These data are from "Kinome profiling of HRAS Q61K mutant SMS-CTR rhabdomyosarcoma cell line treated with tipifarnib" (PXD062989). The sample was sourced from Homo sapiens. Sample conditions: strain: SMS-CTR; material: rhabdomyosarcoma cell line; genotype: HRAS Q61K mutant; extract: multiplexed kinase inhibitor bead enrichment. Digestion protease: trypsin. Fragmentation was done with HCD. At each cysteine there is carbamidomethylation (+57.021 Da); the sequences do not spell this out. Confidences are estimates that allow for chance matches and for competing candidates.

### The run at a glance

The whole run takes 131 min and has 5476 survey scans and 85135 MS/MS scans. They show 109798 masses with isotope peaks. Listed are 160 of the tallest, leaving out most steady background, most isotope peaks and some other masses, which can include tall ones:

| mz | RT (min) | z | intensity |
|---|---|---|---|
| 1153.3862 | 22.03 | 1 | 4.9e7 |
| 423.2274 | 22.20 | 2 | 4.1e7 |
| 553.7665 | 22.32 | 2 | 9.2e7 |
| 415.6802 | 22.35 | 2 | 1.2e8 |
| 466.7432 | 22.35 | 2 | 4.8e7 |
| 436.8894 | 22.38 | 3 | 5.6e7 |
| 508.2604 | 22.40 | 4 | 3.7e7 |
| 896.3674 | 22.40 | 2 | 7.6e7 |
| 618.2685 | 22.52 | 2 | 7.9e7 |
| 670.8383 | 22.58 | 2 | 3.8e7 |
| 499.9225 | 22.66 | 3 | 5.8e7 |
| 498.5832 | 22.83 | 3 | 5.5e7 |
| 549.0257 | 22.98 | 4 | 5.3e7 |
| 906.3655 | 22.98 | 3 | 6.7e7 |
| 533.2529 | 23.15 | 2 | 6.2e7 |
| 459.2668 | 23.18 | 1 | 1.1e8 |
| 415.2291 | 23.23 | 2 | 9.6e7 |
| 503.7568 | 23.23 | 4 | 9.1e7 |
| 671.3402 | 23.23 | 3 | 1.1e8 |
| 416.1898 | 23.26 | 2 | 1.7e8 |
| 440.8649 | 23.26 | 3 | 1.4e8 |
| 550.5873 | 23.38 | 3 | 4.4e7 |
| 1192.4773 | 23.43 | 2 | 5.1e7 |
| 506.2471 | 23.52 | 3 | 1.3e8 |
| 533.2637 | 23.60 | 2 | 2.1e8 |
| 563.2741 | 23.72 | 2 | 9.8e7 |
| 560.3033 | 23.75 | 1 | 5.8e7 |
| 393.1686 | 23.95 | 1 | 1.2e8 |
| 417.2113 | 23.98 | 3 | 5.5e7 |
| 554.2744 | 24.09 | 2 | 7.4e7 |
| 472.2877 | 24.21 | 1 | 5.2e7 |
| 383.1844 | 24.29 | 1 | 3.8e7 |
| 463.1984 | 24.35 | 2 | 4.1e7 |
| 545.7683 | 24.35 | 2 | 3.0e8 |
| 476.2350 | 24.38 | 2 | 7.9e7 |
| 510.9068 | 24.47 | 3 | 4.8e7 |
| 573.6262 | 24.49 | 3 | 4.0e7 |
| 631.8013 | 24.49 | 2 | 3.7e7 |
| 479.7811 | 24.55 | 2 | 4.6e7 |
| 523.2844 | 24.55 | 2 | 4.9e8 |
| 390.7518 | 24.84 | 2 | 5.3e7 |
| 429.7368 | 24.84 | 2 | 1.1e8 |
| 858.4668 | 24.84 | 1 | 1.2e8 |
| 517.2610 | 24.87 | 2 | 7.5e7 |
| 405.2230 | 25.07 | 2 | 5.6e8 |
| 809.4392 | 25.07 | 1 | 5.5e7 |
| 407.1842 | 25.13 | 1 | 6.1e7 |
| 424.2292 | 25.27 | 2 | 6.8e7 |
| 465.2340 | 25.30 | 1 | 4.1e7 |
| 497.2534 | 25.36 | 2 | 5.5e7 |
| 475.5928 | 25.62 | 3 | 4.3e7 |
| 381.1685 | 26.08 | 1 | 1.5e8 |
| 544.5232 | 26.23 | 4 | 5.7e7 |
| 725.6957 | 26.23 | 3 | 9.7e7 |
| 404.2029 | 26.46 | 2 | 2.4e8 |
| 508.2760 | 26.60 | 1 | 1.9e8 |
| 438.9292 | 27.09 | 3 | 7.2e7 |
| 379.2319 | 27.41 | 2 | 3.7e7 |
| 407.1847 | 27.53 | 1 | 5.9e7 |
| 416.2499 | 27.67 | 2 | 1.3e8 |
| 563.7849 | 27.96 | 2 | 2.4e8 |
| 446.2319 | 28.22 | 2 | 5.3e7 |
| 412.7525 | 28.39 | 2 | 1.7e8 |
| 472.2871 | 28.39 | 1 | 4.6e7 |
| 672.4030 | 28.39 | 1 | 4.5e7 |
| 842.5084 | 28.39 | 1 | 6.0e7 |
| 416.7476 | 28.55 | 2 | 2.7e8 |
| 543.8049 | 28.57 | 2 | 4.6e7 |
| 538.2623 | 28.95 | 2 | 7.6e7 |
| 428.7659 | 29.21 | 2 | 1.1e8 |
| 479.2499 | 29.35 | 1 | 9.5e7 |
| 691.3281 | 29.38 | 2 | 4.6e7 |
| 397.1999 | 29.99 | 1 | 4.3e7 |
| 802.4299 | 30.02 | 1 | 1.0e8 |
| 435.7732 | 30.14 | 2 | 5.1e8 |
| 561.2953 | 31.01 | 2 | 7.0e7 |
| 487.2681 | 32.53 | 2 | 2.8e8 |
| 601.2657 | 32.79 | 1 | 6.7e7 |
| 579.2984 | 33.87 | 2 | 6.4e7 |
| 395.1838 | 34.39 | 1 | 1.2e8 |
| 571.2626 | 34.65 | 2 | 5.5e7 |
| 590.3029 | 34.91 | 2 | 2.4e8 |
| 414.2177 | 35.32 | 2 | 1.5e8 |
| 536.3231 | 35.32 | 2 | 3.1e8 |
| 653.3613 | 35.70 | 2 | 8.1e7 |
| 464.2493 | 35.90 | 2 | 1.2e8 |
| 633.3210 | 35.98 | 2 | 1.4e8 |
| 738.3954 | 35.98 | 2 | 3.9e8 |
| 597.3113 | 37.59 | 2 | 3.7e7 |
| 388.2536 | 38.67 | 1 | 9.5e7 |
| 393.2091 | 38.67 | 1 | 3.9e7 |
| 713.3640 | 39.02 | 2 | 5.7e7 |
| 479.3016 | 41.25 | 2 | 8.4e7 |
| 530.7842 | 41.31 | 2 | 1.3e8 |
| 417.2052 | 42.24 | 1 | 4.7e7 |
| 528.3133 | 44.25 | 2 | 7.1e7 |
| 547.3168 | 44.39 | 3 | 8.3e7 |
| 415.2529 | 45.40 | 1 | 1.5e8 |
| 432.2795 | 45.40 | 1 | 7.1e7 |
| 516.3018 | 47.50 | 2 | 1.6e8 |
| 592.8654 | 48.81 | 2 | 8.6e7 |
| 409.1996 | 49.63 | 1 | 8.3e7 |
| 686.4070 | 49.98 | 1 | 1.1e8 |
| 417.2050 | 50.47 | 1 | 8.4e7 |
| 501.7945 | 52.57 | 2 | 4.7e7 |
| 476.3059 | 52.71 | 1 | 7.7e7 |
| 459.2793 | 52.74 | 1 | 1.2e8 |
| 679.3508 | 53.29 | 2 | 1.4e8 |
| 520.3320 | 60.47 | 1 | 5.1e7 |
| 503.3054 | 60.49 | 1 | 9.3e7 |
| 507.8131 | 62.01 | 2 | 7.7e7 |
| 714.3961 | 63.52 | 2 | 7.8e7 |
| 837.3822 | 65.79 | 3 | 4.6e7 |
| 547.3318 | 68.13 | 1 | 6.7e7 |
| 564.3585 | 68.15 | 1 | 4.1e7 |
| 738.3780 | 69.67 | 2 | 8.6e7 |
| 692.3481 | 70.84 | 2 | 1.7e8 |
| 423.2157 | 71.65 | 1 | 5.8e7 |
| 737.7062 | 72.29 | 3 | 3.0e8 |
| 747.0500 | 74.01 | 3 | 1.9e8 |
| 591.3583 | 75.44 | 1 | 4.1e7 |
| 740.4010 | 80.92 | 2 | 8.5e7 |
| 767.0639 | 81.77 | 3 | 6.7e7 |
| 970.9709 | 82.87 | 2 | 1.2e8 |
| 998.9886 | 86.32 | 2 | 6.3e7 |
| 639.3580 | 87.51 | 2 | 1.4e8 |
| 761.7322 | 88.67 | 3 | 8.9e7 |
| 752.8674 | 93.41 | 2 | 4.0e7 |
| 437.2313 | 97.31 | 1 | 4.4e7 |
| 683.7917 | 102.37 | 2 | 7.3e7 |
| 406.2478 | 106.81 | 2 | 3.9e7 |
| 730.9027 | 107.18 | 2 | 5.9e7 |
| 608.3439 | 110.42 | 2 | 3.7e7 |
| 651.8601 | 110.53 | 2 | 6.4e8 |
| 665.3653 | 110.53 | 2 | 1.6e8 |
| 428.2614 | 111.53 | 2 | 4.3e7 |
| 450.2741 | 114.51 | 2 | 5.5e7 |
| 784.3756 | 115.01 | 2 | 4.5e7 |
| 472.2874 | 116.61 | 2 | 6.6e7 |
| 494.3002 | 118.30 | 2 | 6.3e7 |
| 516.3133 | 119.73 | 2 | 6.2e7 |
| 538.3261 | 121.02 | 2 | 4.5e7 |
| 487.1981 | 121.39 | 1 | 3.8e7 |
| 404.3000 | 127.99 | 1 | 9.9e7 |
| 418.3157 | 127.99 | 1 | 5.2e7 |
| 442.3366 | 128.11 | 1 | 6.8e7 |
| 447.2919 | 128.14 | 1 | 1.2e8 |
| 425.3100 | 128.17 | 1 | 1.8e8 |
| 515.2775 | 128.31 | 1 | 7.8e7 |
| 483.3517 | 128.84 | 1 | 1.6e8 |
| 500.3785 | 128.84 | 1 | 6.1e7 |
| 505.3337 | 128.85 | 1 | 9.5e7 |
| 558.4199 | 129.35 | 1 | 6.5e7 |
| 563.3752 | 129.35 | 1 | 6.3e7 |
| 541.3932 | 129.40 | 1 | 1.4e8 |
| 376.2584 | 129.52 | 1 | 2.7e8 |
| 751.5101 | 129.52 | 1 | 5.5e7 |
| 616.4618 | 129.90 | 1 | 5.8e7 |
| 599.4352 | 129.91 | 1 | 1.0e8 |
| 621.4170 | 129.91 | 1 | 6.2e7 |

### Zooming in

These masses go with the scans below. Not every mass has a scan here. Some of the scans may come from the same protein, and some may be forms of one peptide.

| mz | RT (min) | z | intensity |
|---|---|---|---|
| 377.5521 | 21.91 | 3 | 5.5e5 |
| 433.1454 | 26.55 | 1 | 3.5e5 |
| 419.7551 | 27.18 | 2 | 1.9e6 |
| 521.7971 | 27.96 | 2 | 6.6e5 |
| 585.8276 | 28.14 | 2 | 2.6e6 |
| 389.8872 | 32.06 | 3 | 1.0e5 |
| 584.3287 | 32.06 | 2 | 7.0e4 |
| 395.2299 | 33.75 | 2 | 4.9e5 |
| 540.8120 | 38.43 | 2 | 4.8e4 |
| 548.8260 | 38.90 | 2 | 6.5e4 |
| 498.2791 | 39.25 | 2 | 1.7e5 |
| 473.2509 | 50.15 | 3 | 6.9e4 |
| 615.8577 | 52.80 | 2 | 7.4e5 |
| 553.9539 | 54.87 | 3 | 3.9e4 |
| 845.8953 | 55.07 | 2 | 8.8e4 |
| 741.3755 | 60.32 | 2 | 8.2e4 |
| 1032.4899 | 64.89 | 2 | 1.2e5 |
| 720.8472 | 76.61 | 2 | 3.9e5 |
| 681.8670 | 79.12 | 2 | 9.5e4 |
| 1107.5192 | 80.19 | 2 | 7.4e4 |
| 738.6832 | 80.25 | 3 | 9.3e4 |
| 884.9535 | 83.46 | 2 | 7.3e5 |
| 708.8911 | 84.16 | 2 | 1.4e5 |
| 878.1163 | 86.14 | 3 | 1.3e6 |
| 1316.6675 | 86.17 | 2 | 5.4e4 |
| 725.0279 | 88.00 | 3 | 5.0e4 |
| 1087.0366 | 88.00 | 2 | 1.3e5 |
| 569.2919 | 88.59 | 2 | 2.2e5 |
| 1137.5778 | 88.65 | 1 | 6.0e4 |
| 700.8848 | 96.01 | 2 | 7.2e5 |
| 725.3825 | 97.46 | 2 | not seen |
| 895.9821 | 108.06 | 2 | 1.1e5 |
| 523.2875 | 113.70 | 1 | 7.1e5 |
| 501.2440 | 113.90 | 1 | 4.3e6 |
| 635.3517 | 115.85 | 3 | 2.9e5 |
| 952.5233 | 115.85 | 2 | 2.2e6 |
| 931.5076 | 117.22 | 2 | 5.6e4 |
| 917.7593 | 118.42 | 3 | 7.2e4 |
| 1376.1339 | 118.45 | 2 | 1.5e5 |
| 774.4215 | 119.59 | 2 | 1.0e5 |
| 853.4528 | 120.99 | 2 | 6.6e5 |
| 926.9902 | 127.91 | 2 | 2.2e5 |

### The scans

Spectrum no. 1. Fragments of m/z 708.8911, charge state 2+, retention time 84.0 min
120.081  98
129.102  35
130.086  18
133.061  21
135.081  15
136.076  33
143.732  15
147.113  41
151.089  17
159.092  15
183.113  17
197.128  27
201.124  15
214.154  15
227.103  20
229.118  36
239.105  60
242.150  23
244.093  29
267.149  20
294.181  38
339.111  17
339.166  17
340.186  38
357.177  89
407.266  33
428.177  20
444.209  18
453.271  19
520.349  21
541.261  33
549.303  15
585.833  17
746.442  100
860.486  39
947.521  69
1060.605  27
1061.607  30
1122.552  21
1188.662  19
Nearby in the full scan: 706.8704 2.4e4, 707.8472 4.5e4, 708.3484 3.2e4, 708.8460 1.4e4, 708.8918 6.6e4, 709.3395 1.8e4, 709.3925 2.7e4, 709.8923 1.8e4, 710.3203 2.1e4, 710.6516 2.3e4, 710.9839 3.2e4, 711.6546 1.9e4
Top candidate: LDQLSNPELLFK - 99%
From: DNA-dependent protein kinase catalytic subunit (PRKDC, P78527)
Labelled peaks: {"120.081": "imm. F", "129.102": "y1-18", "130.086": "y1-17", "147.113": "y1", "201.124": "a2", "214.154": "int(QL-28)", "227.103": "int(PE)", "229.118": "b2", "242.150": "int(QL)", "244.093": "int(DQ)", "294.181": "y2", "339.166": "b3-18", "340.186": "int(PEL)", "357.177": "b3", "407.266": "y3", "428.177": "int(SNPE)", "444.209": "int(DQLS)", "453.271": "int(PELL)", "520.349": "y4", "585.833": "y10-18^2+", "746.442": "y6", "860.486": "y7", "947.521": "y8", "1060.605": "y9", "1061.607": "y9 M+1", "1188.662": "y10"}

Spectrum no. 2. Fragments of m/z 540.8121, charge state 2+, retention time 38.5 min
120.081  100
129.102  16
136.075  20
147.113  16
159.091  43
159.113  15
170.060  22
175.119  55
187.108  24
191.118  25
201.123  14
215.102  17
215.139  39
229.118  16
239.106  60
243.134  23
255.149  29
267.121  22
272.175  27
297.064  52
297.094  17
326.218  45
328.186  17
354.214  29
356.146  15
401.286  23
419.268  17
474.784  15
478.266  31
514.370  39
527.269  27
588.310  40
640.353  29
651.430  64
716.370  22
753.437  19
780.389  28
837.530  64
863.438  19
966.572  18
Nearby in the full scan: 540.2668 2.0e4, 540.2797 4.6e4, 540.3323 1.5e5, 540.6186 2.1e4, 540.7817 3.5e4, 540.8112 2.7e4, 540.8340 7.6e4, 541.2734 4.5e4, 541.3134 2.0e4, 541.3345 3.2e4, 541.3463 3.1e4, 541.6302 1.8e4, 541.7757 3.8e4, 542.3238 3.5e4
Top candidate: IDVLLHQSR - 80%; something unlisted - 20%
From: DNA-dependent protein kinase catalytic subunit (PRKDC, P78527), if the peptide is right
Labelled peaks: {"175.119": "y1", "201.123": "a2", "229.118": "b2", "328.186": "b3", "527.269": "y4", "640.353": "y5", "753.437": "y6"}

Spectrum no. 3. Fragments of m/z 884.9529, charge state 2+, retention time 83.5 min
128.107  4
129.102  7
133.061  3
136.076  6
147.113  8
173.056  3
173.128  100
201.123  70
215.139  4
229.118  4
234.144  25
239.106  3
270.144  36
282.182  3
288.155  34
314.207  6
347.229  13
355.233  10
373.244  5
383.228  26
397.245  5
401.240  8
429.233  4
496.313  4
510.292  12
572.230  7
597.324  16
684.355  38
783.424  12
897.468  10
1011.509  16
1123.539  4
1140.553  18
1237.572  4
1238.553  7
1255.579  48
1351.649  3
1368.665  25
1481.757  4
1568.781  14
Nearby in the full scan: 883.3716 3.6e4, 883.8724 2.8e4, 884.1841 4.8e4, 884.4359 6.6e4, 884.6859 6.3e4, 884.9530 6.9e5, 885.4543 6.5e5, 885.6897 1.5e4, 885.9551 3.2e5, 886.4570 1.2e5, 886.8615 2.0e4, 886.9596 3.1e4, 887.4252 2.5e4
Top candidate: TVSLLDENNVSSYLSK - 99%
From: DNA-dependent protein kinase catalytic subunit (PRKDC, P78527)
Labelled peaks: {"129.102": "y1-18", "136.076": "imm. Y", "147.113": "y1", "173.128": "a2", "201.123": "b2", "229.118": "int(LD)", "234.144": "y2", "270.144": "b3-18", "288.155": "b3", "314.207": "int(SLL)", "347.229": "y3", "373.244": "a4", "383.228": "b4-18", "401.240": "b4", "429.233": "int(SLLD)", "496.313": "b5-18", "510.292": "y4", "597.324": "y5", "684.355": "y6", "783.424": "y7", "897.468": "y8", "1011.509": "y9", "1140.553": "y10", "1237.572": "y11-18", "1238.553": "y11-17", "1255.579": "y11", "1351.649": "y12-17", "1368.665": "y12", "1481.757": "y13", "1568.781": "y14"}

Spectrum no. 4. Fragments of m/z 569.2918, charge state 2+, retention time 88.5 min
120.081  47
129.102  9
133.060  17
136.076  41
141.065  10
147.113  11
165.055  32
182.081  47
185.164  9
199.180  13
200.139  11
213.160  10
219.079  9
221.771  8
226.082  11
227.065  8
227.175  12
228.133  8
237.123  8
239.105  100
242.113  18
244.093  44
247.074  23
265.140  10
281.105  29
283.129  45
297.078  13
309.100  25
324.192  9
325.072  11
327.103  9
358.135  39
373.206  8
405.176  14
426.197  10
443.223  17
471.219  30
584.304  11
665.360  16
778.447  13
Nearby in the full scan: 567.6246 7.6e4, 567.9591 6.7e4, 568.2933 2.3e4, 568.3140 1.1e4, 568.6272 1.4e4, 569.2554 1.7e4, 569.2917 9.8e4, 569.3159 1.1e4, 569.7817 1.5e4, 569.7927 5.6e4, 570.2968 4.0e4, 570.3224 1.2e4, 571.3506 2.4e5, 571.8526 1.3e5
Top candidate: DQNILLGTTY - 99%
From: DNA-dependent protein kinase catalytic subunit (PRKDC, P78527)
Labelled peaks: {"136.076": "imm. Y", "182.081": "y1", "226.082": "b2-18", "227.065": "b2-17", "244.093": "b2", "283.129": "y2", "358.135": "b3", "373.206": "int(LGTT)", "443.223": "a4", "471.219": "b4", "584.304": "b5"}

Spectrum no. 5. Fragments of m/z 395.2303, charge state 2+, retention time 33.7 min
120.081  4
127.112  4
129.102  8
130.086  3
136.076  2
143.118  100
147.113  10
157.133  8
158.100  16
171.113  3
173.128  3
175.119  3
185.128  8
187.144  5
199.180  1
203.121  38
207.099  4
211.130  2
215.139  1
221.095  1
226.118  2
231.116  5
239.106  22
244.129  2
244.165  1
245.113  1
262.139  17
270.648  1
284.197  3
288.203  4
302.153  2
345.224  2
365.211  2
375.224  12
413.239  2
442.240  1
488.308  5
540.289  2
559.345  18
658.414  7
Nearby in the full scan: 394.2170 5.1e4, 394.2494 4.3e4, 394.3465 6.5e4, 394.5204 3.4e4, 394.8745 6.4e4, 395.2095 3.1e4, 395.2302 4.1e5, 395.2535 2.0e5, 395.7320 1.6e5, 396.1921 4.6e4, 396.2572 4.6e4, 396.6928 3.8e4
Top candidate: MVALLDK - 99%
From: DNA-dependent protein kinase catalytic subunit (PRKDC, P78527)
Labelled peaks: {"129.102": "y1-18", "130.086": "y1-17", "147.113": "y1", "203.121": "a2", "231.116": "b2", "244.129": "y2-18", "245.113": "y2-17", "262.139": "y2", "284.197": "int(VAL)", "302.153": "b3", "375.224": "y3", "413.239": "int(ALLD)", "488.308": "y4", "559.345": "y5", "658.414": "y6"}

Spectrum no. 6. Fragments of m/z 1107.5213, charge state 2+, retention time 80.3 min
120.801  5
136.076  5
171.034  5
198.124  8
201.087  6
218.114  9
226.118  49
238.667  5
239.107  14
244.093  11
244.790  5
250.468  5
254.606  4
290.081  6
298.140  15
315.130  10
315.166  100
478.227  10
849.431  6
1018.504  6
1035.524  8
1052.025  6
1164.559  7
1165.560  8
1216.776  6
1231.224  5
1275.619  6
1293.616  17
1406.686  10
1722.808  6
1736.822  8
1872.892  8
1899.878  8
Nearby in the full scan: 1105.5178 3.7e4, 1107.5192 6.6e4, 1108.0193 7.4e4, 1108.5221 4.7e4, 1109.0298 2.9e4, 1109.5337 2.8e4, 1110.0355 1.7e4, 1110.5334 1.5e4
Top candidate: DQAVAVQHSVEEITDNYPQA - 99%
From: DNA-dependent protein kinase catalytic subunit (PRKDC, P78527)
Labelled peaks: {"136.076": "imm. Y", "198.124": "int(PQ-28)", "201.087": "y2-17", "218.114": "y2", "226.118": "int(PQ)", "244.093": "b2", "298.140": "y3-17", "315.130": "b3", "315.166": "y3", "478.227": "y4", "849.431": "b8", "1018.504": "b10-17", "1035.524": "b10", "1164.559": "b11", "1165.560": "b11 M+1", "1275.619": "b12-18", "1293.616": "b12", "1406.686": "b13", "1736.822": "b16", "1899.878": "b17"}

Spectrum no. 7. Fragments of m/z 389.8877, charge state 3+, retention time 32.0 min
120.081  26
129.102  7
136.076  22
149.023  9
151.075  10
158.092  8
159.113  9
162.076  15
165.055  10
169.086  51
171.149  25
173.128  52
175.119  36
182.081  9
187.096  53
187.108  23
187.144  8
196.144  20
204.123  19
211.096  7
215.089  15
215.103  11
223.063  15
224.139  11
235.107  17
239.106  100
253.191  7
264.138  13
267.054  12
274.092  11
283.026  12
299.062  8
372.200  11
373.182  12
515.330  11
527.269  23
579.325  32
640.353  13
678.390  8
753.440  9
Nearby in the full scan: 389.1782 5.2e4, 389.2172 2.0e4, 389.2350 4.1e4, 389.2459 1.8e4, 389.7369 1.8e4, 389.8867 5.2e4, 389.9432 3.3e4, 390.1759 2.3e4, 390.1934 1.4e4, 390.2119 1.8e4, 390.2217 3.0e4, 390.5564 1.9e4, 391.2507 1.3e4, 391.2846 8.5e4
Top candidate: SIDVLLHQSR - 85%; something unlisted - 15%
From: DNA-dependent protein kinase catalytic subunit (PRKDC, P78527)
Labelled peaks: {"158.092": "y1-17", "173.128": "a2", "175.119": "y1", "187.096": "y3-17^2+", "264.138": "y4^2+", "372.200": "y3-18", "373.182": "y3-17", "527.269": "y4", "640.353": "y5", "753.440": "y6"}

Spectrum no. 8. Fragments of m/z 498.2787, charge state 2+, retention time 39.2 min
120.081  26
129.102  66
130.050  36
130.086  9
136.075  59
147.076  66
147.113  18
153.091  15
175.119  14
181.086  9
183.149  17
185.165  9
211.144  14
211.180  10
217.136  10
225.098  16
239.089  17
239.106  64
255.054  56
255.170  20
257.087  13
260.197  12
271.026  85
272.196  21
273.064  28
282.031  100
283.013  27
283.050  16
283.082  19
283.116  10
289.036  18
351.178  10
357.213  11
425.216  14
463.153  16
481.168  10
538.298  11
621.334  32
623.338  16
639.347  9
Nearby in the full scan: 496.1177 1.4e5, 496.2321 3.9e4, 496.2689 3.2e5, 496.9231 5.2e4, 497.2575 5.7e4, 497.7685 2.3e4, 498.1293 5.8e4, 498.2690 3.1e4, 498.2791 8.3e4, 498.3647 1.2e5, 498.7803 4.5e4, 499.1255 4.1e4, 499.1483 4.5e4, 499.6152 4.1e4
Top candidate: HSSLITPLQ - 99%
From: DNA-dependent protein kinase catalytic subunit (PRKDC, P78527)
Labelled peaks: {"130.050": "y1-17", "147.076": "y1", "225.098": "b2", "357.213": "y3", "425.216": "b4", "538.298": "b5", "621.334": "b6-18", "639.347": "b6"}

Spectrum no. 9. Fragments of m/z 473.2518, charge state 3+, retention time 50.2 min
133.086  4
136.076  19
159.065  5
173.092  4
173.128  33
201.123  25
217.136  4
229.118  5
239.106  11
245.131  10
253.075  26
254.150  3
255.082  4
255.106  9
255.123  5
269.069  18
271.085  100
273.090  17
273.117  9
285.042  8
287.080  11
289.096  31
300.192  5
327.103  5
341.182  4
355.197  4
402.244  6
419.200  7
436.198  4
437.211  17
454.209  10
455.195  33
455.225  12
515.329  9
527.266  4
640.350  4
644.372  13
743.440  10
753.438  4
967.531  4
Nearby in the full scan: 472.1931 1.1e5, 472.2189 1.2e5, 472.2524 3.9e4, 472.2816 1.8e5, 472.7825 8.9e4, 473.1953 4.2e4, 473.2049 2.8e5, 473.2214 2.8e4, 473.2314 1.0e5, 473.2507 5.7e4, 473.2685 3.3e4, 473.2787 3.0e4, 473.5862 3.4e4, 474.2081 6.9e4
Against scan 7, this peptide measures about 250.09 Da heavier. The peaks in common include that scan's y4, y5 and y6.
Top candidate: YSSIDVLLHQSR - 80%; something unlisted - 20%
From: DNA-dependent protein kinase catalytic subunit (PRKDC, P78527), if the peptide is right
Labelled peaks: {"136.076": "imm. Y", "527.266": "y4", "640.350": "y5", "753.438": "y6", "967.531": "y8"}

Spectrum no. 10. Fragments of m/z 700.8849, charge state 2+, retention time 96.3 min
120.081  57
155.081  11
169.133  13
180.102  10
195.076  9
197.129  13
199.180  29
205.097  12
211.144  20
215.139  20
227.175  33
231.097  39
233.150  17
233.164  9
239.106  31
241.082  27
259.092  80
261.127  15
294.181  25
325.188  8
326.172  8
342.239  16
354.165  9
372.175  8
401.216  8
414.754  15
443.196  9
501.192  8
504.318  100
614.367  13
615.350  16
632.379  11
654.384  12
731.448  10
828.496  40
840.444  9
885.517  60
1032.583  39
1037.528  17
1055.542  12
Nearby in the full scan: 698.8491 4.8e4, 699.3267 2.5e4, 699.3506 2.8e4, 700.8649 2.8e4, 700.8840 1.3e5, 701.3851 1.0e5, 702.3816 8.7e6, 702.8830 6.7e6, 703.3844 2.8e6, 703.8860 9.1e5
Top candidate: LLLQGEADQSLLT - 90%
From: DNA-dependent protein kinase catalytic subunit (PRKDC, P78527)
Labelled peaks: {"199.180": "a2", "215.139": "y2-18", "227.175": "b2", "233.150": "y2", "654.384": "b6", "840.444": "b8", "1037.528": "b10-18", "1055.542": "b10"}

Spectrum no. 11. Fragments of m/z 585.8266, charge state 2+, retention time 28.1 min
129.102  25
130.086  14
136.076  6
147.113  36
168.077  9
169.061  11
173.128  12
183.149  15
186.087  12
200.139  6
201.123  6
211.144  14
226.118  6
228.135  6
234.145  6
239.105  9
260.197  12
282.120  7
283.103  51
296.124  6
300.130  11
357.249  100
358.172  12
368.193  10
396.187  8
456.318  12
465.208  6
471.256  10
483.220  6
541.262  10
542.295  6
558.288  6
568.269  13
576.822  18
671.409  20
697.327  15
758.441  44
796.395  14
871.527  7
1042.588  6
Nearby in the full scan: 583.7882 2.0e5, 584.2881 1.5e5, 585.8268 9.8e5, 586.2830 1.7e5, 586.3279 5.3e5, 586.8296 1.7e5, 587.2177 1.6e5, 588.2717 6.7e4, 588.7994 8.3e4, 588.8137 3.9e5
Top candidate: QGNLSSQVPLK - 99%
From: DNA-dependent protein kinase catalytic subunit (PRKDC, P78527)
Labelled peaks: {"129.102": "y1-18", "130.086": "y1-17", "147.113": "y1", "168.077": "b2-18", "169.061": "b2-17", "173.128": "int(LS-28)", "183.149": "int(PL-28)", "186.087": "b2", "200.139": "int(NL-28)", "201.123": "int(LS)", "211.144": "int(PL)", "228.135": "int(NL)", "260.197": "y2", "282.120": "b3-18", "283.103": "b3-17", "300.130": "b3", "357.249": "y3", "396.187": "b4-17", "456.318": "y4", "483.220": "b5-17", "576.822": "precursor-18^2+", "671.409": "y6", "697.327": "b7-18", "758.441": "y7", "796.395": "b8-18", "871.527": "y8", "1042.588": "y10"}

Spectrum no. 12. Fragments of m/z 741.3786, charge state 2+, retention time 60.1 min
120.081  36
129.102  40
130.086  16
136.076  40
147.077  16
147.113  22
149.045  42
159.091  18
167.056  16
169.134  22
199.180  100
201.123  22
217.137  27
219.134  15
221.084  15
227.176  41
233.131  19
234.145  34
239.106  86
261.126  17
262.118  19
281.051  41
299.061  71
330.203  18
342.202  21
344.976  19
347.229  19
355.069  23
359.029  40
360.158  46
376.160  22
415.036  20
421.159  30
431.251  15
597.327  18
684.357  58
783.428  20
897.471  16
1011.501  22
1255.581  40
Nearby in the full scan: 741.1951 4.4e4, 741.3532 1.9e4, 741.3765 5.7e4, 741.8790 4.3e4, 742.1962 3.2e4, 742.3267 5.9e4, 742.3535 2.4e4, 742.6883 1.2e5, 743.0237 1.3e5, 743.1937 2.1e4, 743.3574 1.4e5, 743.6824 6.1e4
Against scan 3, this peptide measures about 287.15 Da lighter. Recurring here: that scan's y1, y2, y3, y5, y6, y7, y8 and y11.
Top candidate: LLDENNVSSYLSK - 99%
From: DNA-dependent protein kinase catalytic subunit (PRKDC, P78527)
Labelled peaks: {"129.102": "y1-18", "130.086": "y1-17", "136.076": "imm. Y", "147.113": "y1", "199.180": "a2", "227.176": "b2", "234.145": "y2", "330.203": "y3-17", "342.202": "b3", "347.229": "y3", "597.327": "y5", "684.357": "y6", "783.428": "y7", "897.471": "y8", "1255.581": "y11"}

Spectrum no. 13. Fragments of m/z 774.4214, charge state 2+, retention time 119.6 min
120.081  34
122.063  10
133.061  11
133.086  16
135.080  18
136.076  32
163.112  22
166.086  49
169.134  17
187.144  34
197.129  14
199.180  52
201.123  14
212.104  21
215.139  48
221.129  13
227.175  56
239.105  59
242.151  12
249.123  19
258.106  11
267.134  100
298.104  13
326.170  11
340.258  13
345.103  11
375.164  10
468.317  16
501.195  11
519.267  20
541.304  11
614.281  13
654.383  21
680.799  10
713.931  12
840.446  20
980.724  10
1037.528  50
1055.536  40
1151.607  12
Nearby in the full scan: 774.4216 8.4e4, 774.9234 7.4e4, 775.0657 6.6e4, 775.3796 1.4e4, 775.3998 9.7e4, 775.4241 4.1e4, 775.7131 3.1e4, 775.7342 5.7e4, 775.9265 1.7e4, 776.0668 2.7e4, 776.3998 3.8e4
Against scan 10, this peptide measures about 147.07 Da heavier. Recurring here: scan 10's b2, b6, b8 and b10.
Top candidate: LLLQGEADQSLLTF - 99%
From: DNA-dependent protein kinase catalytic subunit (PRKDC, P78527)
Labelled peaks: {"120.081": "imm. F", "166.086": "y1", "187.144": "int(LT-28)", "197.129": "int(LT-18)", "199.180": "a2", "201.123": "int(SL)", "215.139": "int(LT)", "227.175": "b2", "242.151": "int(LQ)", "249.123": "y2-18", "258.106": "int(GEA)", "267.134": "y2", "340.258": "b3", "468.317": "b4", "654.383": "b6", "840.446": "b8", "1037.528": "b10-18", "1055.536": "b10"}

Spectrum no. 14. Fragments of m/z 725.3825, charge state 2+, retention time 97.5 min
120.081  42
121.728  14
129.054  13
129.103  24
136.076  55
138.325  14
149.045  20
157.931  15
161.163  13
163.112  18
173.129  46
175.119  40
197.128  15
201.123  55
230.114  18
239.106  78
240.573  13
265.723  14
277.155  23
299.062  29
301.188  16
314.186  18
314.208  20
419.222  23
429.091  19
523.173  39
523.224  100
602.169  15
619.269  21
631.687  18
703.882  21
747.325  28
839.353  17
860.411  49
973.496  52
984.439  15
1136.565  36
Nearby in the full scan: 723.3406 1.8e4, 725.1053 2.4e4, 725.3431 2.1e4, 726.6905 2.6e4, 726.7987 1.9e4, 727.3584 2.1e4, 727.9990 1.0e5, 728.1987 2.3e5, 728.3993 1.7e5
Top candidate: SLLYLLQDDVDR - 99%
From: DNA-dependent protein kinase catalytic subunit (PRKDC, P78527)
Labelled peaks: {"136.076": "imm. Y", "173.129": "a2", "175.119": "y1", "201.123": "b2", "314.208": "b3", "619.269": "y5", "747.325": "y6", "860.411": "y7", "973.496": "y8", "1136.565": "y9"}

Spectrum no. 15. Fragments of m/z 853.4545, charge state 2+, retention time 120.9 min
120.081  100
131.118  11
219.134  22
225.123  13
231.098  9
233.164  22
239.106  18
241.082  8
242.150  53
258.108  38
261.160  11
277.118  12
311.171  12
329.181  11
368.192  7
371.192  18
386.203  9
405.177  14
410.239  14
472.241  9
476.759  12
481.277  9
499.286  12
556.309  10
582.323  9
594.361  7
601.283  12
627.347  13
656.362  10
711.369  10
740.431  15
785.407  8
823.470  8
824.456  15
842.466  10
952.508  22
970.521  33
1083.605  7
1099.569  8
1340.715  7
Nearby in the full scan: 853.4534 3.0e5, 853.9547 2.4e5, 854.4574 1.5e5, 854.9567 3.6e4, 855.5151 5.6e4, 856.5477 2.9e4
Top candidate: LQSVQALTEIQEFIS - 99%
From: DNA-dependent protein kinase catalytic subunit (PRKDC, P78527)
Labelled peaks: {"120.081": "imm. F", "219.134": "y2", "225.123": "b2-17", "231.098": "int(TE)", "233.164": "int(FI-28)", "242.150": "b2", "258.108": "int(QE)", "261.160": "int(FI)", "277.118": "int(EF)", "311.171": "b3-18", "329.181": "b3", "371.192": "int(EIQ)", "386.203": "int(SVQA)", "405.177": "int(QEF)", "410.239": "b4-18", "472.241": "int(TEIQ)", "556.309": "b5", "627.347": "b6", "740.431": "b7", "823.470": "b8-18", "824.456": "b8-17", "952.508": "b9-18", "970.521": "b9", "1083.605": "b10", "1340.715": "b12"}

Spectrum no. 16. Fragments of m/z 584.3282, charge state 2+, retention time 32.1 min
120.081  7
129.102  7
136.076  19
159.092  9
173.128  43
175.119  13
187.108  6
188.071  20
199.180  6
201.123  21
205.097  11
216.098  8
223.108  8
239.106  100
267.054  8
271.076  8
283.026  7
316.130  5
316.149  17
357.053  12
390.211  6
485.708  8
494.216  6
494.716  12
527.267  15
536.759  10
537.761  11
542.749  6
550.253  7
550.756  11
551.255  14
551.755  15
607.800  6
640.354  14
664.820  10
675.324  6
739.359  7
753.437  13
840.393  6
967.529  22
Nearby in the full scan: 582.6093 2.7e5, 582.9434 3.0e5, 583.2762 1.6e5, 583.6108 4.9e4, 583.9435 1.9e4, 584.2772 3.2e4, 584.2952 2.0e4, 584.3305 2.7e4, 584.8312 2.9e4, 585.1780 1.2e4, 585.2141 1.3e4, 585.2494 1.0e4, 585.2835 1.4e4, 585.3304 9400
Same neutral mass as scan 7, in a different charge state and at about the same time. Recurring here: that scan's y1, y4, y5 and y6.
Top candidate: SIDVLLHQSR - 99%
From: DNA-dependent protein kinase catalytic subunit (PRKDC, P78527)
Labelled peaks: {"173.128": "a2", "175.119": "y1", "201.123": "b2", "316.149": "b3", "390.211": "y3", "527.267": "y4", "640.354": "y5", "753.437": "y6", "967.529": "y8"}

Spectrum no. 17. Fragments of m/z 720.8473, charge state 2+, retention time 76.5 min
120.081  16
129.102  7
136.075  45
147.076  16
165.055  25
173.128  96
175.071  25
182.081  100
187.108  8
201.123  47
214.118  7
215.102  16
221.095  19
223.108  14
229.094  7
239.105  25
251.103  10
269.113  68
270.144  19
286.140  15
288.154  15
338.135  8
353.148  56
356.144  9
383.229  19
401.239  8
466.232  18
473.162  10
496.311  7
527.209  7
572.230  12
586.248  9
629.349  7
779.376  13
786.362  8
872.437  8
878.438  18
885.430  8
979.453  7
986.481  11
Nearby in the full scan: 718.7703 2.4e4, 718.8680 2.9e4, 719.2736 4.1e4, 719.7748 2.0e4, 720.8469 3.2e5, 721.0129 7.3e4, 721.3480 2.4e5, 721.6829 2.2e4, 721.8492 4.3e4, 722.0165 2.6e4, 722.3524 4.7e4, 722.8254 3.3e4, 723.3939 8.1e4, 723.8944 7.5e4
Against scan 3, the neutral mass is about 328.21 Da lighter. The peaks in common include scan 3's b2, b3 and b4. Moved by the same mass: scan 3's y4 to 182.081 (y1 here), y5 to 269.113 (y2 here), y6 to 356.144 (y3 here).
Top candidate: TVSLLDENNVSSY - 99%
From: DNA-dependent protein kinase catalytic subunit (PRKDC, P78527)
Labelled peaks: {"136.075": "imm. Y", "147.076": "int(SS-28)", "173.128": "a2", "175.071": "int(SS)", "182.081": "y1", "187.108": "int(VS)", "201.123": "b2", "214.118": "int(NV)", "229.094": "int(NN)", "251.103": "y2-18", "269.113": "y2", "270.144": "b3-18", "288.154": "b3", "338.135": "y3-18", "356.144": "y3", "383.229": "b4-18", "401.239": "b4", "473.162": "int(DENN)", "496.311": "b5-18", "629.349": "b6", "872.437": "b8", "986.481": "b9"}

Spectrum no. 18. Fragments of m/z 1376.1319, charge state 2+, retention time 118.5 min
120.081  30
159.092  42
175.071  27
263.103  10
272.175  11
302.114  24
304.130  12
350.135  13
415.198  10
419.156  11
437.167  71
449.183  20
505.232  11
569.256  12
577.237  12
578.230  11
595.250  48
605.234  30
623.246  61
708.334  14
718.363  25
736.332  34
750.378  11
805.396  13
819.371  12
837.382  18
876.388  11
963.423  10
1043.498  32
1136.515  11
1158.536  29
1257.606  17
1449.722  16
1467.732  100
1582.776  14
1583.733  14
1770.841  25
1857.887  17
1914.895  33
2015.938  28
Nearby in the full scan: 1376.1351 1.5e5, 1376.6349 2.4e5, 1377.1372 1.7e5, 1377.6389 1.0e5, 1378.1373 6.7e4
Top candidate: SSFDWLTGSSTDPLVDHTSPSSDSLL - 99%
From: DNA-dependent protein kinase catalytic subunit (PRKDC, P78527)
Labelled peaks: {"120.081": "imm. F", "159.092": "imm. W", "175.071": "b2", "263.103": "int(FD)", "302.114": "int(DW)", "304.130": "b3-18", "350.135": "int(SFD)", "415.198": "int(DWL)", "419.156": "b4-18", "437.167": "b4", "449.183": "int(FDW)", "595.250": "a5", "605.234": "b5-18", "623.246": "b5", "708.334": "a6", "718.363": "y7", "736.332": "b6", "805.396": "y8", "819.371": "b7-18", "837.382": "b7", "876.388": "b8-18", "963.423": "b9-18", "1043.498": "y10", "1158.536": "y11", "1257.606": "y12", "1449.722": "y14-18", "1467.732": "y14", "1582.776": "y15", "1770.841": "y17", "1857.887": "y18", "1914.895": "y19", "2015.938": "y20"}

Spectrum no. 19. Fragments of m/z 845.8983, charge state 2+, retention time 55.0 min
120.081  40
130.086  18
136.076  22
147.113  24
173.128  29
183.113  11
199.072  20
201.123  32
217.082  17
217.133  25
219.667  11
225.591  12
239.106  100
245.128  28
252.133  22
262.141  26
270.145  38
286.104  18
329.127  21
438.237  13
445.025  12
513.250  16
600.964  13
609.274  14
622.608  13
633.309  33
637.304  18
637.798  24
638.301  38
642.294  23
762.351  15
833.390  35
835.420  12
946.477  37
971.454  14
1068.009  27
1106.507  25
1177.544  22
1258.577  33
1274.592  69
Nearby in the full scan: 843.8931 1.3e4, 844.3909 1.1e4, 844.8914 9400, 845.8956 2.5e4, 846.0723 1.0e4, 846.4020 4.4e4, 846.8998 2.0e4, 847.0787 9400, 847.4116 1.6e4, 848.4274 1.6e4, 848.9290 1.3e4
Top candidate: LSSEPACLAEIEEDK - 99%
From: DNA-dependent protein kinase catalytic subunit (PRKDC, P78527)
Labelled peaks: {"130.086": "y1-17", "147.113": "y1", "173.128": "a2", "183.113": "b2-18", "199.072": "int(SE-18)", "201.123": "b2", "217.082": "int(SE)", "262.141": "y2", "270.145": "b3-18", "329.127": "int(PAC)", "513.250": "int(PACLA)", "633.309": "y5", "637.798": "y11^2+", "642.294": "int(PACLAE)", "762.351": "y6", "833.390": "y7", "946.477": "y8", "1106.507": "y9", "1177.544": "y10", "1274.592": "y11"}

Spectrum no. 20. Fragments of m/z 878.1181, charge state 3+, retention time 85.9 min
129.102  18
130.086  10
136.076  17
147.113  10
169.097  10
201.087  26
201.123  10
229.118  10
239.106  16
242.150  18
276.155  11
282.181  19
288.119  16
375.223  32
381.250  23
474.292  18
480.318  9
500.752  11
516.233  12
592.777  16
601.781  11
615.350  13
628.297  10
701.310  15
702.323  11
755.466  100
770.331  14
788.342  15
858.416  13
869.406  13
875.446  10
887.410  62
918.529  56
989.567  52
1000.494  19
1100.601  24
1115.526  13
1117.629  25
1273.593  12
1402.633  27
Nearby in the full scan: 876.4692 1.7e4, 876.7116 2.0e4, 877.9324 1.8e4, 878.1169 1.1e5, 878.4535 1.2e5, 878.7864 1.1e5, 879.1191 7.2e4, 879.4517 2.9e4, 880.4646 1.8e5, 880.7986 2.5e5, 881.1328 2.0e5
Top candidate: KEEENASVIDSAELQAYPALVVEK - 99%
From: DNA-dependent protein kinase catalytic subunit (PRKDC, P78527)
Labelled peaks: {"129.102": "y1-18", "130.086": "y1-17", "136.076": "imm. Y", "147.113": "y1", "169.097": "int(PA)", "201.087": "int(AE)", "201.123": "int(ID-28)", "229.118": "int(ID)", "242.150": "int(LQ)", "276.155": "y2", "282.181": "int(PAL)", "288.119": "int(SAE)", "375.223": "y3", "381.250": "int(PALV)", "474.292": "y4", "480.318": "int(PALVV)", "500.752": "b9^2+", "516.233": "b4", "592.777": "b11-18^2+", "601.781": "b11^2+", "628.297": "b12-18^2+", "701.310": "b6", "755.466": "y7", "770.331": "b7-18", "788.342": "b7", "869.406": "b8-18", "887.410": "b8", "918.529": "y8", "989.567": "y9", "1000.494": "b9", "1100.601": "y10-17", "1115.526": "b10", "1117.629": "y10", "1273.593": "b12", "1402.633": "b13"}

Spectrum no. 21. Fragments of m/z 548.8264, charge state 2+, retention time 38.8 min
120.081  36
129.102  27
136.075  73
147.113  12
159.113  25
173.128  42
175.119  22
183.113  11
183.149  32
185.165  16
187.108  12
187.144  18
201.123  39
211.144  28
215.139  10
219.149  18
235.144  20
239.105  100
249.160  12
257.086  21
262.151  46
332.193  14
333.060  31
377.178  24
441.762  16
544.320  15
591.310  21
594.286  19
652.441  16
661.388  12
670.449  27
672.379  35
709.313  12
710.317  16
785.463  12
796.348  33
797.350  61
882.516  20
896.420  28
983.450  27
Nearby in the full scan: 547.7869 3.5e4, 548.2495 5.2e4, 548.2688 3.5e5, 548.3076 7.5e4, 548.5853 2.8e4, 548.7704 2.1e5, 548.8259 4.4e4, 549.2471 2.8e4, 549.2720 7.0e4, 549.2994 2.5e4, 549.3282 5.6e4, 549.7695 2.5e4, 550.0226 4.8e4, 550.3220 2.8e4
Top candidate: ITPLQAVAQR - 90%
From: DNA-dependent protein kinase catalytic subunit (PRKDC, P78527)
Labelled peaks: {"175.119": "y1", "187.144": "a2", "215.139": "b2", "441.762": "y8^2+", "544.320": "y5", "672.379": "y6", "785.463": "y7", "882.516": "y8"}

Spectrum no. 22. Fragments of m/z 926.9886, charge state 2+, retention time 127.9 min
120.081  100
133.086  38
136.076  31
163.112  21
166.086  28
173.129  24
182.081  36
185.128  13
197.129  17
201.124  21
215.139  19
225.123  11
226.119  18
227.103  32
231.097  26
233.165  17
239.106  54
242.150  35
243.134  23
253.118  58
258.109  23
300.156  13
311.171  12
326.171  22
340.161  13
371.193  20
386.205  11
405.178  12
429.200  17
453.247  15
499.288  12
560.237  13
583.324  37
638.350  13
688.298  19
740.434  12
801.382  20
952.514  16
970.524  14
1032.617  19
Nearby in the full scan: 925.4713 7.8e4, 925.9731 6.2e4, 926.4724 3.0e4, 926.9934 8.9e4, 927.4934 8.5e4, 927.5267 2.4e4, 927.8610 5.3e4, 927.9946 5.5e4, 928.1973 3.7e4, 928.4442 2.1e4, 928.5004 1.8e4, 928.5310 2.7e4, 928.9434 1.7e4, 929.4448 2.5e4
Relative to scan 15, the neutral mass is about 147.07 Da heavier. Shared peaks include scan 15's b2, b7 and b9.
Top candidate: LQSVQALTEIQEFISF - 90%
From: DNA-dependent protein kinase catalytic subunit (PRKDC, P78527)
Labelled peaks: {"120.081": "imm. F", "166.086": "y1", "225.123": "b2-17", "242.150": "b2", "253.118": "y2", "311.171": "b3-18", "371.193": "int(EIQ)", "386.205": "int(SVQA)", "405.178": "int(QEF)", "740.434": "b7", "952.514": "b9-18", "970.524": "b9"}

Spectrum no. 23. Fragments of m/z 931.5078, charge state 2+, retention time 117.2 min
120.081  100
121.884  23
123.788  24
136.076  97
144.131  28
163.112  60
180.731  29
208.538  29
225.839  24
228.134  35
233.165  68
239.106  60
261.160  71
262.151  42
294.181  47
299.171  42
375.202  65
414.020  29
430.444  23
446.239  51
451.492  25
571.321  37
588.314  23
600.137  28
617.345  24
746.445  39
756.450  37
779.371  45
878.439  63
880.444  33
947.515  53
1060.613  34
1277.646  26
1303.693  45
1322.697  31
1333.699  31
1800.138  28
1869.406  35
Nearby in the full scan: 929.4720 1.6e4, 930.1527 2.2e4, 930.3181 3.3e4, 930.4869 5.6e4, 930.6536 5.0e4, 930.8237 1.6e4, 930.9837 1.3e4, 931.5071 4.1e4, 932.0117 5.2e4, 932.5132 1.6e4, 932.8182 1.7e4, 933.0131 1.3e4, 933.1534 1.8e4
Relative to scan 1, this peptide measures about 445.23 Da heavier. The peaks in common include scan 1's y2, y6, y8 and y9.
Top candidate: FINALDQLSNPELLFK - 99%
From: DNA-dependent protein kinase catalytic subunit (PRKDC, P78527)
Labelled peaks: {"120.081": "imm. F", "233.165": "a2", "261.160": "b2", "294.181": "y2", "299.171": "int(INA)", "375.202": "b3", "446.239": "b4", "746.445": "y6", "947.515": "y8", "1060.613": "y9", "1303.693": "y11"}

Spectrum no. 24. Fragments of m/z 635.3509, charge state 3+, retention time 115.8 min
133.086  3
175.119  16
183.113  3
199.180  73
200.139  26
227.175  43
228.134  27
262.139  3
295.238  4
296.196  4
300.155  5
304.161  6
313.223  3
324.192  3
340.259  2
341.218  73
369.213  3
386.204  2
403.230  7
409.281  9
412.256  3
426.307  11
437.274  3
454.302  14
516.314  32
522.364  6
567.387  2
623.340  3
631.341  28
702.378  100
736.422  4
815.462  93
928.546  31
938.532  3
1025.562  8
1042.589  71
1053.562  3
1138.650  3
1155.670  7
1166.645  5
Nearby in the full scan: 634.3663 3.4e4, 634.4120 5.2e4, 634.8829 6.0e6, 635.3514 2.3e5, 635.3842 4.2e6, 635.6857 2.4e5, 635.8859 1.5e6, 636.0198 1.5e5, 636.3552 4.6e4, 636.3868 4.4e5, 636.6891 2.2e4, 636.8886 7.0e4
Relative to scan 13, this peptide measures about 356.20 Da heavier. The peaks in common include scan 13's b2 and b3. Shifted by that mass: that scan's y2 to 623.340 (y5 here).
Top candidate: LLLQGEADQSLLTFIDK - 90%
From: DNA-dependent protein kinase catalytic subunit (PRKDC, P78527)
Labelled peaks: {"199.180": "a2", "227.175": "b2", "262.139": "y2", "340.259": "b3", "623.340": "y5", "736.422": "y6"}

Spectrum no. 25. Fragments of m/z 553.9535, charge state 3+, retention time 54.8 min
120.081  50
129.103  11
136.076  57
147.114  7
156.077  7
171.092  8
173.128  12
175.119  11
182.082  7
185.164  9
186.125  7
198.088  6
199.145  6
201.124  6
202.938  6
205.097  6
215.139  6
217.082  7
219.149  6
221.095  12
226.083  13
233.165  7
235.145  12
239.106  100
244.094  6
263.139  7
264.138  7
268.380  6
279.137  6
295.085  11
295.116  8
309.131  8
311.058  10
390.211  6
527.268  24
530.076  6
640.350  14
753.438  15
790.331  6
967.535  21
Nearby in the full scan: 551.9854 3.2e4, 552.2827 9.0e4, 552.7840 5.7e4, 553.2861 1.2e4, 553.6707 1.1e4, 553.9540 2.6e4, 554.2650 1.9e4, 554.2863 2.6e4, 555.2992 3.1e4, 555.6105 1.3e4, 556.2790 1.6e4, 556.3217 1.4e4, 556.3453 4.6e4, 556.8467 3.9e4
Relative to scan 16, this peptide measures about 492.20 Da heavier. The peaks in common include that scan's y1, y3, y4, y5, y6 and y8.
Top candidate: QNYSSIDVLLHQSR - 90%
From: DNA-dependent protein kinase catalytic subunit (PRKDC, P78527)
Labelled peaks: {"136.076": "imm. Y", "175.119": "y1", "226.083": "b2-17", "264.138": "y4^2+", "390.211": "y3", "527.268": "y4", "640.350": "y5", "753.438": "y6", "790.331": "b7-18", "967.535": "y8"}

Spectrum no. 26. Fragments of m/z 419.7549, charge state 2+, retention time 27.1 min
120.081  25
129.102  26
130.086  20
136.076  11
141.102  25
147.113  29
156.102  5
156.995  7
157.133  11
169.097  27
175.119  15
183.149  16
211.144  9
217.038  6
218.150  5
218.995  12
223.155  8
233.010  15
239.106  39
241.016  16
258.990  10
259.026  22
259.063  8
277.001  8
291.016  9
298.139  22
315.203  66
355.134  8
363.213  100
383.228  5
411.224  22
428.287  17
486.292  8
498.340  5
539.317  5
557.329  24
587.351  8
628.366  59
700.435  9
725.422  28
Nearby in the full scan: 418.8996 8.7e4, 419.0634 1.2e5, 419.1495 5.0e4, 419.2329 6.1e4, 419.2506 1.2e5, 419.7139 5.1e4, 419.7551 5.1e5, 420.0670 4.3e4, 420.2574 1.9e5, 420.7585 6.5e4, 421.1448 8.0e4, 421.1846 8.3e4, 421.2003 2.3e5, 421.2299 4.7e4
Top candidate: LPAELPAK - 99%
From: DNA-dependent protein kinase catalytic subunit (PRKDC, P78527)
Labelled peaks: {"129.102": "y1-18", "130.086": "y1-17", "141.102": "int(PA-28)", "147.113": "y1", "169.097": "int(PA)", "183.149": "a2", "211.144": "b2", "218.150": "y2", "298.139": "int(PAE)", "315.203": "y3", "363.213": "y7^2+", "383.228": "a4", "411.224": "b4", "428.287": "y4", "539.317": "y5-18", "557.329": "y5", "628.366": "y6", "725.422": "y7"}

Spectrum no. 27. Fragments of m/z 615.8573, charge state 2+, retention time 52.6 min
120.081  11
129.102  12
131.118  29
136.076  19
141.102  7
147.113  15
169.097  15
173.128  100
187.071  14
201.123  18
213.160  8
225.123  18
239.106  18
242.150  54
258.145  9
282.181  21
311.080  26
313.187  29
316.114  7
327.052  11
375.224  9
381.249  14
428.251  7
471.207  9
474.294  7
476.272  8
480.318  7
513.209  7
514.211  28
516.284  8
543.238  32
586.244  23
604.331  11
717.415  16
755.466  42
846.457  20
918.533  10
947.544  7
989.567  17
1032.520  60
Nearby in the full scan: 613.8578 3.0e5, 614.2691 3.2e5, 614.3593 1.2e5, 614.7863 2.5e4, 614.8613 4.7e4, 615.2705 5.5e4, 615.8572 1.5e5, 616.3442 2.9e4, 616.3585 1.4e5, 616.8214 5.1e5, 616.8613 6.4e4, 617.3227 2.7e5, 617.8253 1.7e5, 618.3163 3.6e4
Compared with scan 20, the neutral mass is about 1401.63 Da lighter. Recurring here: scan 20's y1, y3, y4, y7, y8 and y9.
Top candidate: LQAYPALVVEK - 99%
From: DNA-dependent protein kinase catalytic subunit (PRKDC, P78527)
Labelled peaks: {"129.102": "y1-18", "136.076": "imm. Y", "147.113": "y1", "225.123": "b2-17", "242.150": "b2", "258.145": "y2-18", "282.181": "int(PAL)", "313.187": "b3", "375.224": "y3", "381.249": "int(PALV)", "474.294": "y4", "480.318": "int(PALVV)", "755.466": "y7", "918.533": "y8", "989.567": "y9"}

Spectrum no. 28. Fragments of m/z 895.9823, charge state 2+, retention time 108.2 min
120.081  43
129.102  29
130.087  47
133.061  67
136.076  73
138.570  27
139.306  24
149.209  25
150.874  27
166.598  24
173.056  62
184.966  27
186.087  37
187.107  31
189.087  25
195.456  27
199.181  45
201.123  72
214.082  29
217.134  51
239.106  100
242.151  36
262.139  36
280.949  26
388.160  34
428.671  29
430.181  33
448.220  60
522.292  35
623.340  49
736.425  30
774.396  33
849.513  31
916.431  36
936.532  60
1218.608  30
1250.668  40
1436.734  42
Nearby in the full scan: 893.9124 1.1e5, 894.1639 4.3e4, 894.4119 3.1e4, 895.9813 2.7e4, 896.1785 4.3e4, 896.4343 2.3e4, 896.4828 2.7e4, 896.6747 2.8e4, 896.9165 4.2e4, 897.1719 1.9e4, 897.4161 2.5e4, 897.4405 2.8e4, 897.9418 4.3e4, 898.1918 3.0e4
Relative to scan 24, this peptide measures about 113.08 Da lighter. The peaks in common include that scan's y2, y5 and y6.
Top candidate: LLQGEADQSLLTFIDK - 98%
From: DNA-dependent protein kinase catalytic subunit (PRKDC, P78527)
Labelled peaks: {"120.081": "imm. F", "129.102": "y1-18", "130.087": "y1-17", "199.181": "a2", "262.139": "y2", "522.292": "y4", "623.340": "y5", "736.425": "y6", "774.396": "y14-17^2+", "849.513": "y7", "936.532": "y8", "1250.668": "y11", "1436.734": "y13"}

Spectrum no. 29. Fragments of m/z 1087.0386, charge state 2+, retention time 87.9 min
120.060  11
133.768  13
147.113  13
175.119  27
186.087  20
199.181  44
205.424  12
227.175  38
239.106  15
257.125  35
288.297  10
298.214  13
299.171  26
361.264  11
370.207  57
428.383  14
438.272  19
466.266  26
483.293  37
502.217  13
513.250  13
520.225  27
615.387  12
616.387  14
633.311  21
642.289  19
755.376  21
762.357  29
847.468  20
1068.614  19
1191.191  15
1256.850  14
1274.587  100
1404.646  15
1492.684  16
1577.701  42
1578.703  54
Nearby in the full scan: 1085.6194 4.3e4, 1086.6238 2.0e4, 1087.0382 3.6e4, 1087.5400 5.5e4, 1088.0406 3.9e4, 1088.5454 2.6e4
Compared with scan 19, this peptide measures about 482.28 Da heavier. Shared peaks include scan 19's y1, y5, y6 and y11.
Top candidate: IIANALSSEPACLAEIEEDK - 90%
From: DNA-dependent protein kinase catalytic subunit (PRKDC, P78527)
Labelled peaks: {"147.113": "y1", "186.087": "int(AN)", "199.181": "a2", "227.175": "b2", "257.125": "int(ANA)", "298.214": "b3", "299.171": "int(IAN)", "370.207": "int(IANA)", "466.266": "b5-17", "483.293": "b5", "502.217": "y4-18", "513.250": "int(PACLA)", "520.225": "y4", "633.311": "y5", "642.289": "int(PACLAE)", "762.357": "y6", "1274.587": "y11", "1577.701": "y14", "1578.703": "y14 M+1"}

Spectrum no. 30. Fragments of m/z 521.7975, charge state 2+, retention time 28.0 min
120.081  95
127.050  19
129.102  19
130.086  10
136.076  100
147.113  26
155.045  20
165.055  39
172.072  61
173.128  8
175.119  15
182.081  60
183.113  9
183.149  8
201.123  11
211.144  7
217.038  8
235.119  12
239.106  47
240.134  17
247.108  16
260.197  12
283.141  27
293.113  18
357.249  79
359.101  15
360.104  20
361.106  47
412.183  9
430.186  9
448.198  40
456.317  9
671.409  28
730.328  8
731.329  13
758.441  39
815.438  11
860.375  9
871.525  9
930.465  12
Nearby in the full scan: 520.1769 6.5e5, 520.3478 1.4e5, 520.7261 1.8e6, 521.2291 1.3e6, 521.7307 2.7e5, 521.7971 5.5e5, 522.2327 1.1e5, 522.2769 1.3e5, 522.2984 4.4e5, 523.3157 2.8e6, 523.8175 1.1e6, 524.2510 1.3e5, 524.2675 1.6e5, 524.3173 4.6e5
Against scan 11, this peptide measures about 128.06 Da lighter. Recurring here: scan 11's y1, y2, y3, y4, y6, y7 and y8. Moved by the same mass: scan 11's b3 to 172.072 (b2 here).
Top candidate: GNLSSQVPLK - 99%
From: DNA-dependent protein kinase catalytic subunit (PRKDC, P78527)
Labelled peaks: {"129.102": "y1-18", "130.086": "y1-17", "147.113": "y1", "155.045": "b2-17", "172.072": "b2", "260.197": "y2", "357.249": "y3", "456.317": "y4", "671.409": "y6", "758.441": "y7", "871.525": "y8"}

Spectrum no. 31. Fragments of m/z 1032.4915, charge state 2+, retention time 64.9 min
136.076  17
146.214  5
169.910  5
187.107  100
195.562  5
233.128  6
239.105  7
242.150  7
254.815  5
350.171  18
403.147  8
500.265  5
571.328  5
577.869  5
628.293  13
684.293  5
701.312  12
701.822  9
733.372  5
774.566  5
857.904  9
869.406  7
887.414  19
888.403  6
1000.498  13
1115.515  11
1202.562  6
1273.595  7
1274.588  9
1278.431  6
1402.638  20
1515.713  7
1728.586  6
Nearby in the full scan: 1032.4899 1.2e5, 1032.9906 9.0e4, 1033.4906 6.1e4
Against scan 20, this peptide measures about 568.36 Da lighter. Recurring here: scan 20's b6, b8, b9, b10, b12 and b13. Moved by the same mass: scan 20's y7 to 187.107 (y2 here), y8 to 350.171 (y3 here).
Top candidate: KEEENASVIDSAELQAYPA - 99%
From: DNA-dependent protein kinase catalytic subunit (PRKDC, P78527)
Labelled peaks: {"136.076": "imm. Y", "187.107": "y2", "242.150": "int(LQ)", "350.171": "y3", "403.147": "int(DSAE)", "628.293": "b12-18^2+", "684.293": "b6-17", "701.312": "b6", "701.822": "b13^2+", "857.904": "b16^2+", "869.406": "b8-18", "887.414": "b8", "1000.498": "b9", "1115.515": "b10", "1202.562": "b11", "1273.595": "b12", "1274.588": "b12 M+1", "1402.638": "b13", "1515.713": "b14"}

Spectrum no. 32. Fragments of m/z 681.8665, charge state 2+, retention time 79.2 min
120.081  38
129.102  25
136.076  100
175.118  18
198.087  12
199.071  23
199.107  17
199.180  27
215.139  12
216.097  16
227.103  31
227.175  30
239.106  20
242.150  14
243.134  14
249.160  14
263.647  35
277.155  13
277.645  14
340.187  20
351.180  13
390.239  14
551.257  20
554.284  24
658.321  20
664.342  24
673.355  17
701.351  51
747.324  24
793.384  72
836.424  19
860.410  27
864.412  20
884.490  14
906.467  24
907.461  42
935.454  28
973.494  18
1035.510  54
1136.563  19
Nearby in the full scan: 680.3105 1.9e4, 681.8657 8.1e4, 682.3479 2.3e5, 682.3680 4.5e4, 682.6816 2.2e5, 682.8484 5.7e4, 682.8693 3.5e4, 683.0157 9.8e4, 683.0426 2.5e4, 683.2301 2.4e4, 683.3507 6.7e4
Against scan 14, this peptide measures about 87.03 Da lighter. Shared peaks include that scan's y1, y6, y7, y8 and y9. Moved by the same mass: that scan's b3 to 227.175 (b2 here).
Top candidate: LLYLLQDDVDR - 99%
From: DNA-dependent protein kinase catalytic subunit (PRKDC, P78527)
Labelled peaks: {"136.076": "imm. Y", "175.118": "y1", "199.180": "a2", "227.175": "b2", "390.239": "b3", "673.355": "precursor-17^2+", "747.324": "y6", "860.410": "y7", "973.494": "y8", "1136.563": "y9"}

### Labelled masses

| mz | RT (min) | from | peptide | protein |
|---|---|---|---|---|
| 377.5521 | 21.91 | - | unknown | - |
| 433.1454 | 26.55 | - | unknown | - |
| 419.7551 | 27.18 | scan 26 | LPAELPAK | PRKDC |
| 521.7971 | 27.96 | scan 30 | GNLSSQVPLK | PRKDC |
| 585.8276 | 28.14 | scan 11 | QGNLSSQVPLK | PRKDC |
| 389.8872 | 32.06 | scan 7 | SIDVLLHQSR | PRKDC |
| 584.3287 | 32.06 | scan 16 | SIDVLLHQSR | PRKDC |
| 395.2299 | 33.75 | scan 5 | MVALLDK | PRKDC |
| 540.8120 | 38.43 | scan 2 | IDVLLHQSR (uncertain) | PRKDC, if the peptide is right |
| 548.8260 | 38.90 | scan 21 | ITPLQAVAQR | PRKDC |
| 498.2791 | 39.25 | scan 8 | HSSLITPLQ | PRKDC |
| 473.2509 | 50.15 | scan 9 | YSSIDVLLHQSR (uncertain) | PRKDC, if the peptide is right |
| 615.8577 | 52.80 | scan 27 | LQAYPALVVEK | PRKDC |
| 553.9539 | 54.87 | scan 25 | QNYSSIDVLLHQSR | PRKDC |
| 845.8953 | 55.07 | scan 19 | LSSEPACLAEIEEDK | PRKDC |
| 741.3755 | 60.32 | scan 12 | LLDENNVSSYLSK | PRKDC |
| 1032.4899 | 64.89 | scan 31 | KEEENASVIDSAELQAYPA | PRKDC |
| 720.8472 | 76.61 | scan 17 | TVSLLDENNVSSY | PRKDC |
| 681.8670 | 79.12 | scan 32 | LLYLLQDDVDR | PRKDC |
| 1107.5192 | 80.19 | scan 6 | DQAVAVQHSVEEITDNYPQA | PRKDC |
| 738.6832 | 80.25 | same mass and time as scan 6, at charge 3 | DQAVAVQHSVEEITDNYPQA | PRKDC |
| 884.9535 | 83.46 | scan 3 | TVSLLDENNVSSYLSK | PRKDC |
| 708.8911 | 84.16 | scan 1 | LDQLSNPELLFK | PRKDC |
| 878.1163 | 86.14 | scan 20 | KEEENASVIDSAELQAYPALVVEK | PRKDC |
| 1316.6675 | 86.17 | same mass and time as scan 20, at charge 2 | KEEENASVIDSAELQAYPALVVEK | PRKDC |
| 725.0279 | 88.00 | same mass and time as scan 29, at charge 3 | IIANALSSEPACLAEIEEDK | PRKDC |
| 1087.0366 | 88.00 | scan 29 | IIANALSSEPACLAEIEEDK | PRKDC |
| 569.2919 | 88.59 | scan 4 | DQNILLGTTY | PRKDC |
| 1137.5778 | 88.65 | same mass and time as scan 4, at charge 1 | DQNILLGTTY | PRKDC |
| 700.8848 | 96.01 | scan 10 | LLLQGEADQSLLT | PRKDC |
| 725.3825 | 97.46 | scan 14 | SLLYLLQDDVDR | PRKDC |
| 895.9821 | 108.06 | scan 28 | LLQGEADQSLLTFIDK | PRKDC |
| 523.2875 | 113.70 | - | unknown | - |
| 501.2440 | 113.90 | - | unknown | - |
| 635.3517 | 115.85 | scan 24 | LLLQGEADQSLLTFIDK | PRKDC |
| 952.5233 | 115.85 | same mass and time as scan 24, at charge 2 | LLLQGEADQSLLTFIDK | PRKDC |
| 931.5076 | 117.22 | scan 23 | FINALDQLSNPELLFK | PRKDC |
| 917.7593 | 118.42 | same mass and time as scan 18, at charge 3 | SSFDWLTGSSTDPLVDHTSPSSDSLL | PRKDC |
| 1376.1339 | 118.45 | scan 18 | SSFDWLTGSSTDPLVDHTSPSSDSLL | PRKDC |
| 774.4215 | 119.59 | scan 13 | LLLQGEADQSLLTF | PRKDC |
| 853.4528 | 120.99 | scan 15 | LQSVQALTEIQEFIS | PRKDC |
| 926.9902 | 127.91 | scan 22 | LQSVQALTEIQEFISF | PRKDC |

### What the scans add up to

- Scans 1, 3, 4, 5, 6, 7, 8, 10, 11, 12, 13, 14, 15, 16, 17, 18, 19, 20, 21, 22, 23, 24, 25, 26, 27, 28, 29, 30, 31 and 32: 29 peptides of DNA-dependent protein kinase catalytic subunit (PRKDC, P78527). These scans cover residues 2654-2679, 2787-2800, 2901-2908, 3051-3067, 3087-3098, 3112-3125, 3129-3144, 3148-3158, 3303-3318, 3325-3334, 3336-3355, 3426-3449, 3502-3528 and 3571-3586 of its 4128 residues. Scans 2 and 9 may belong here too.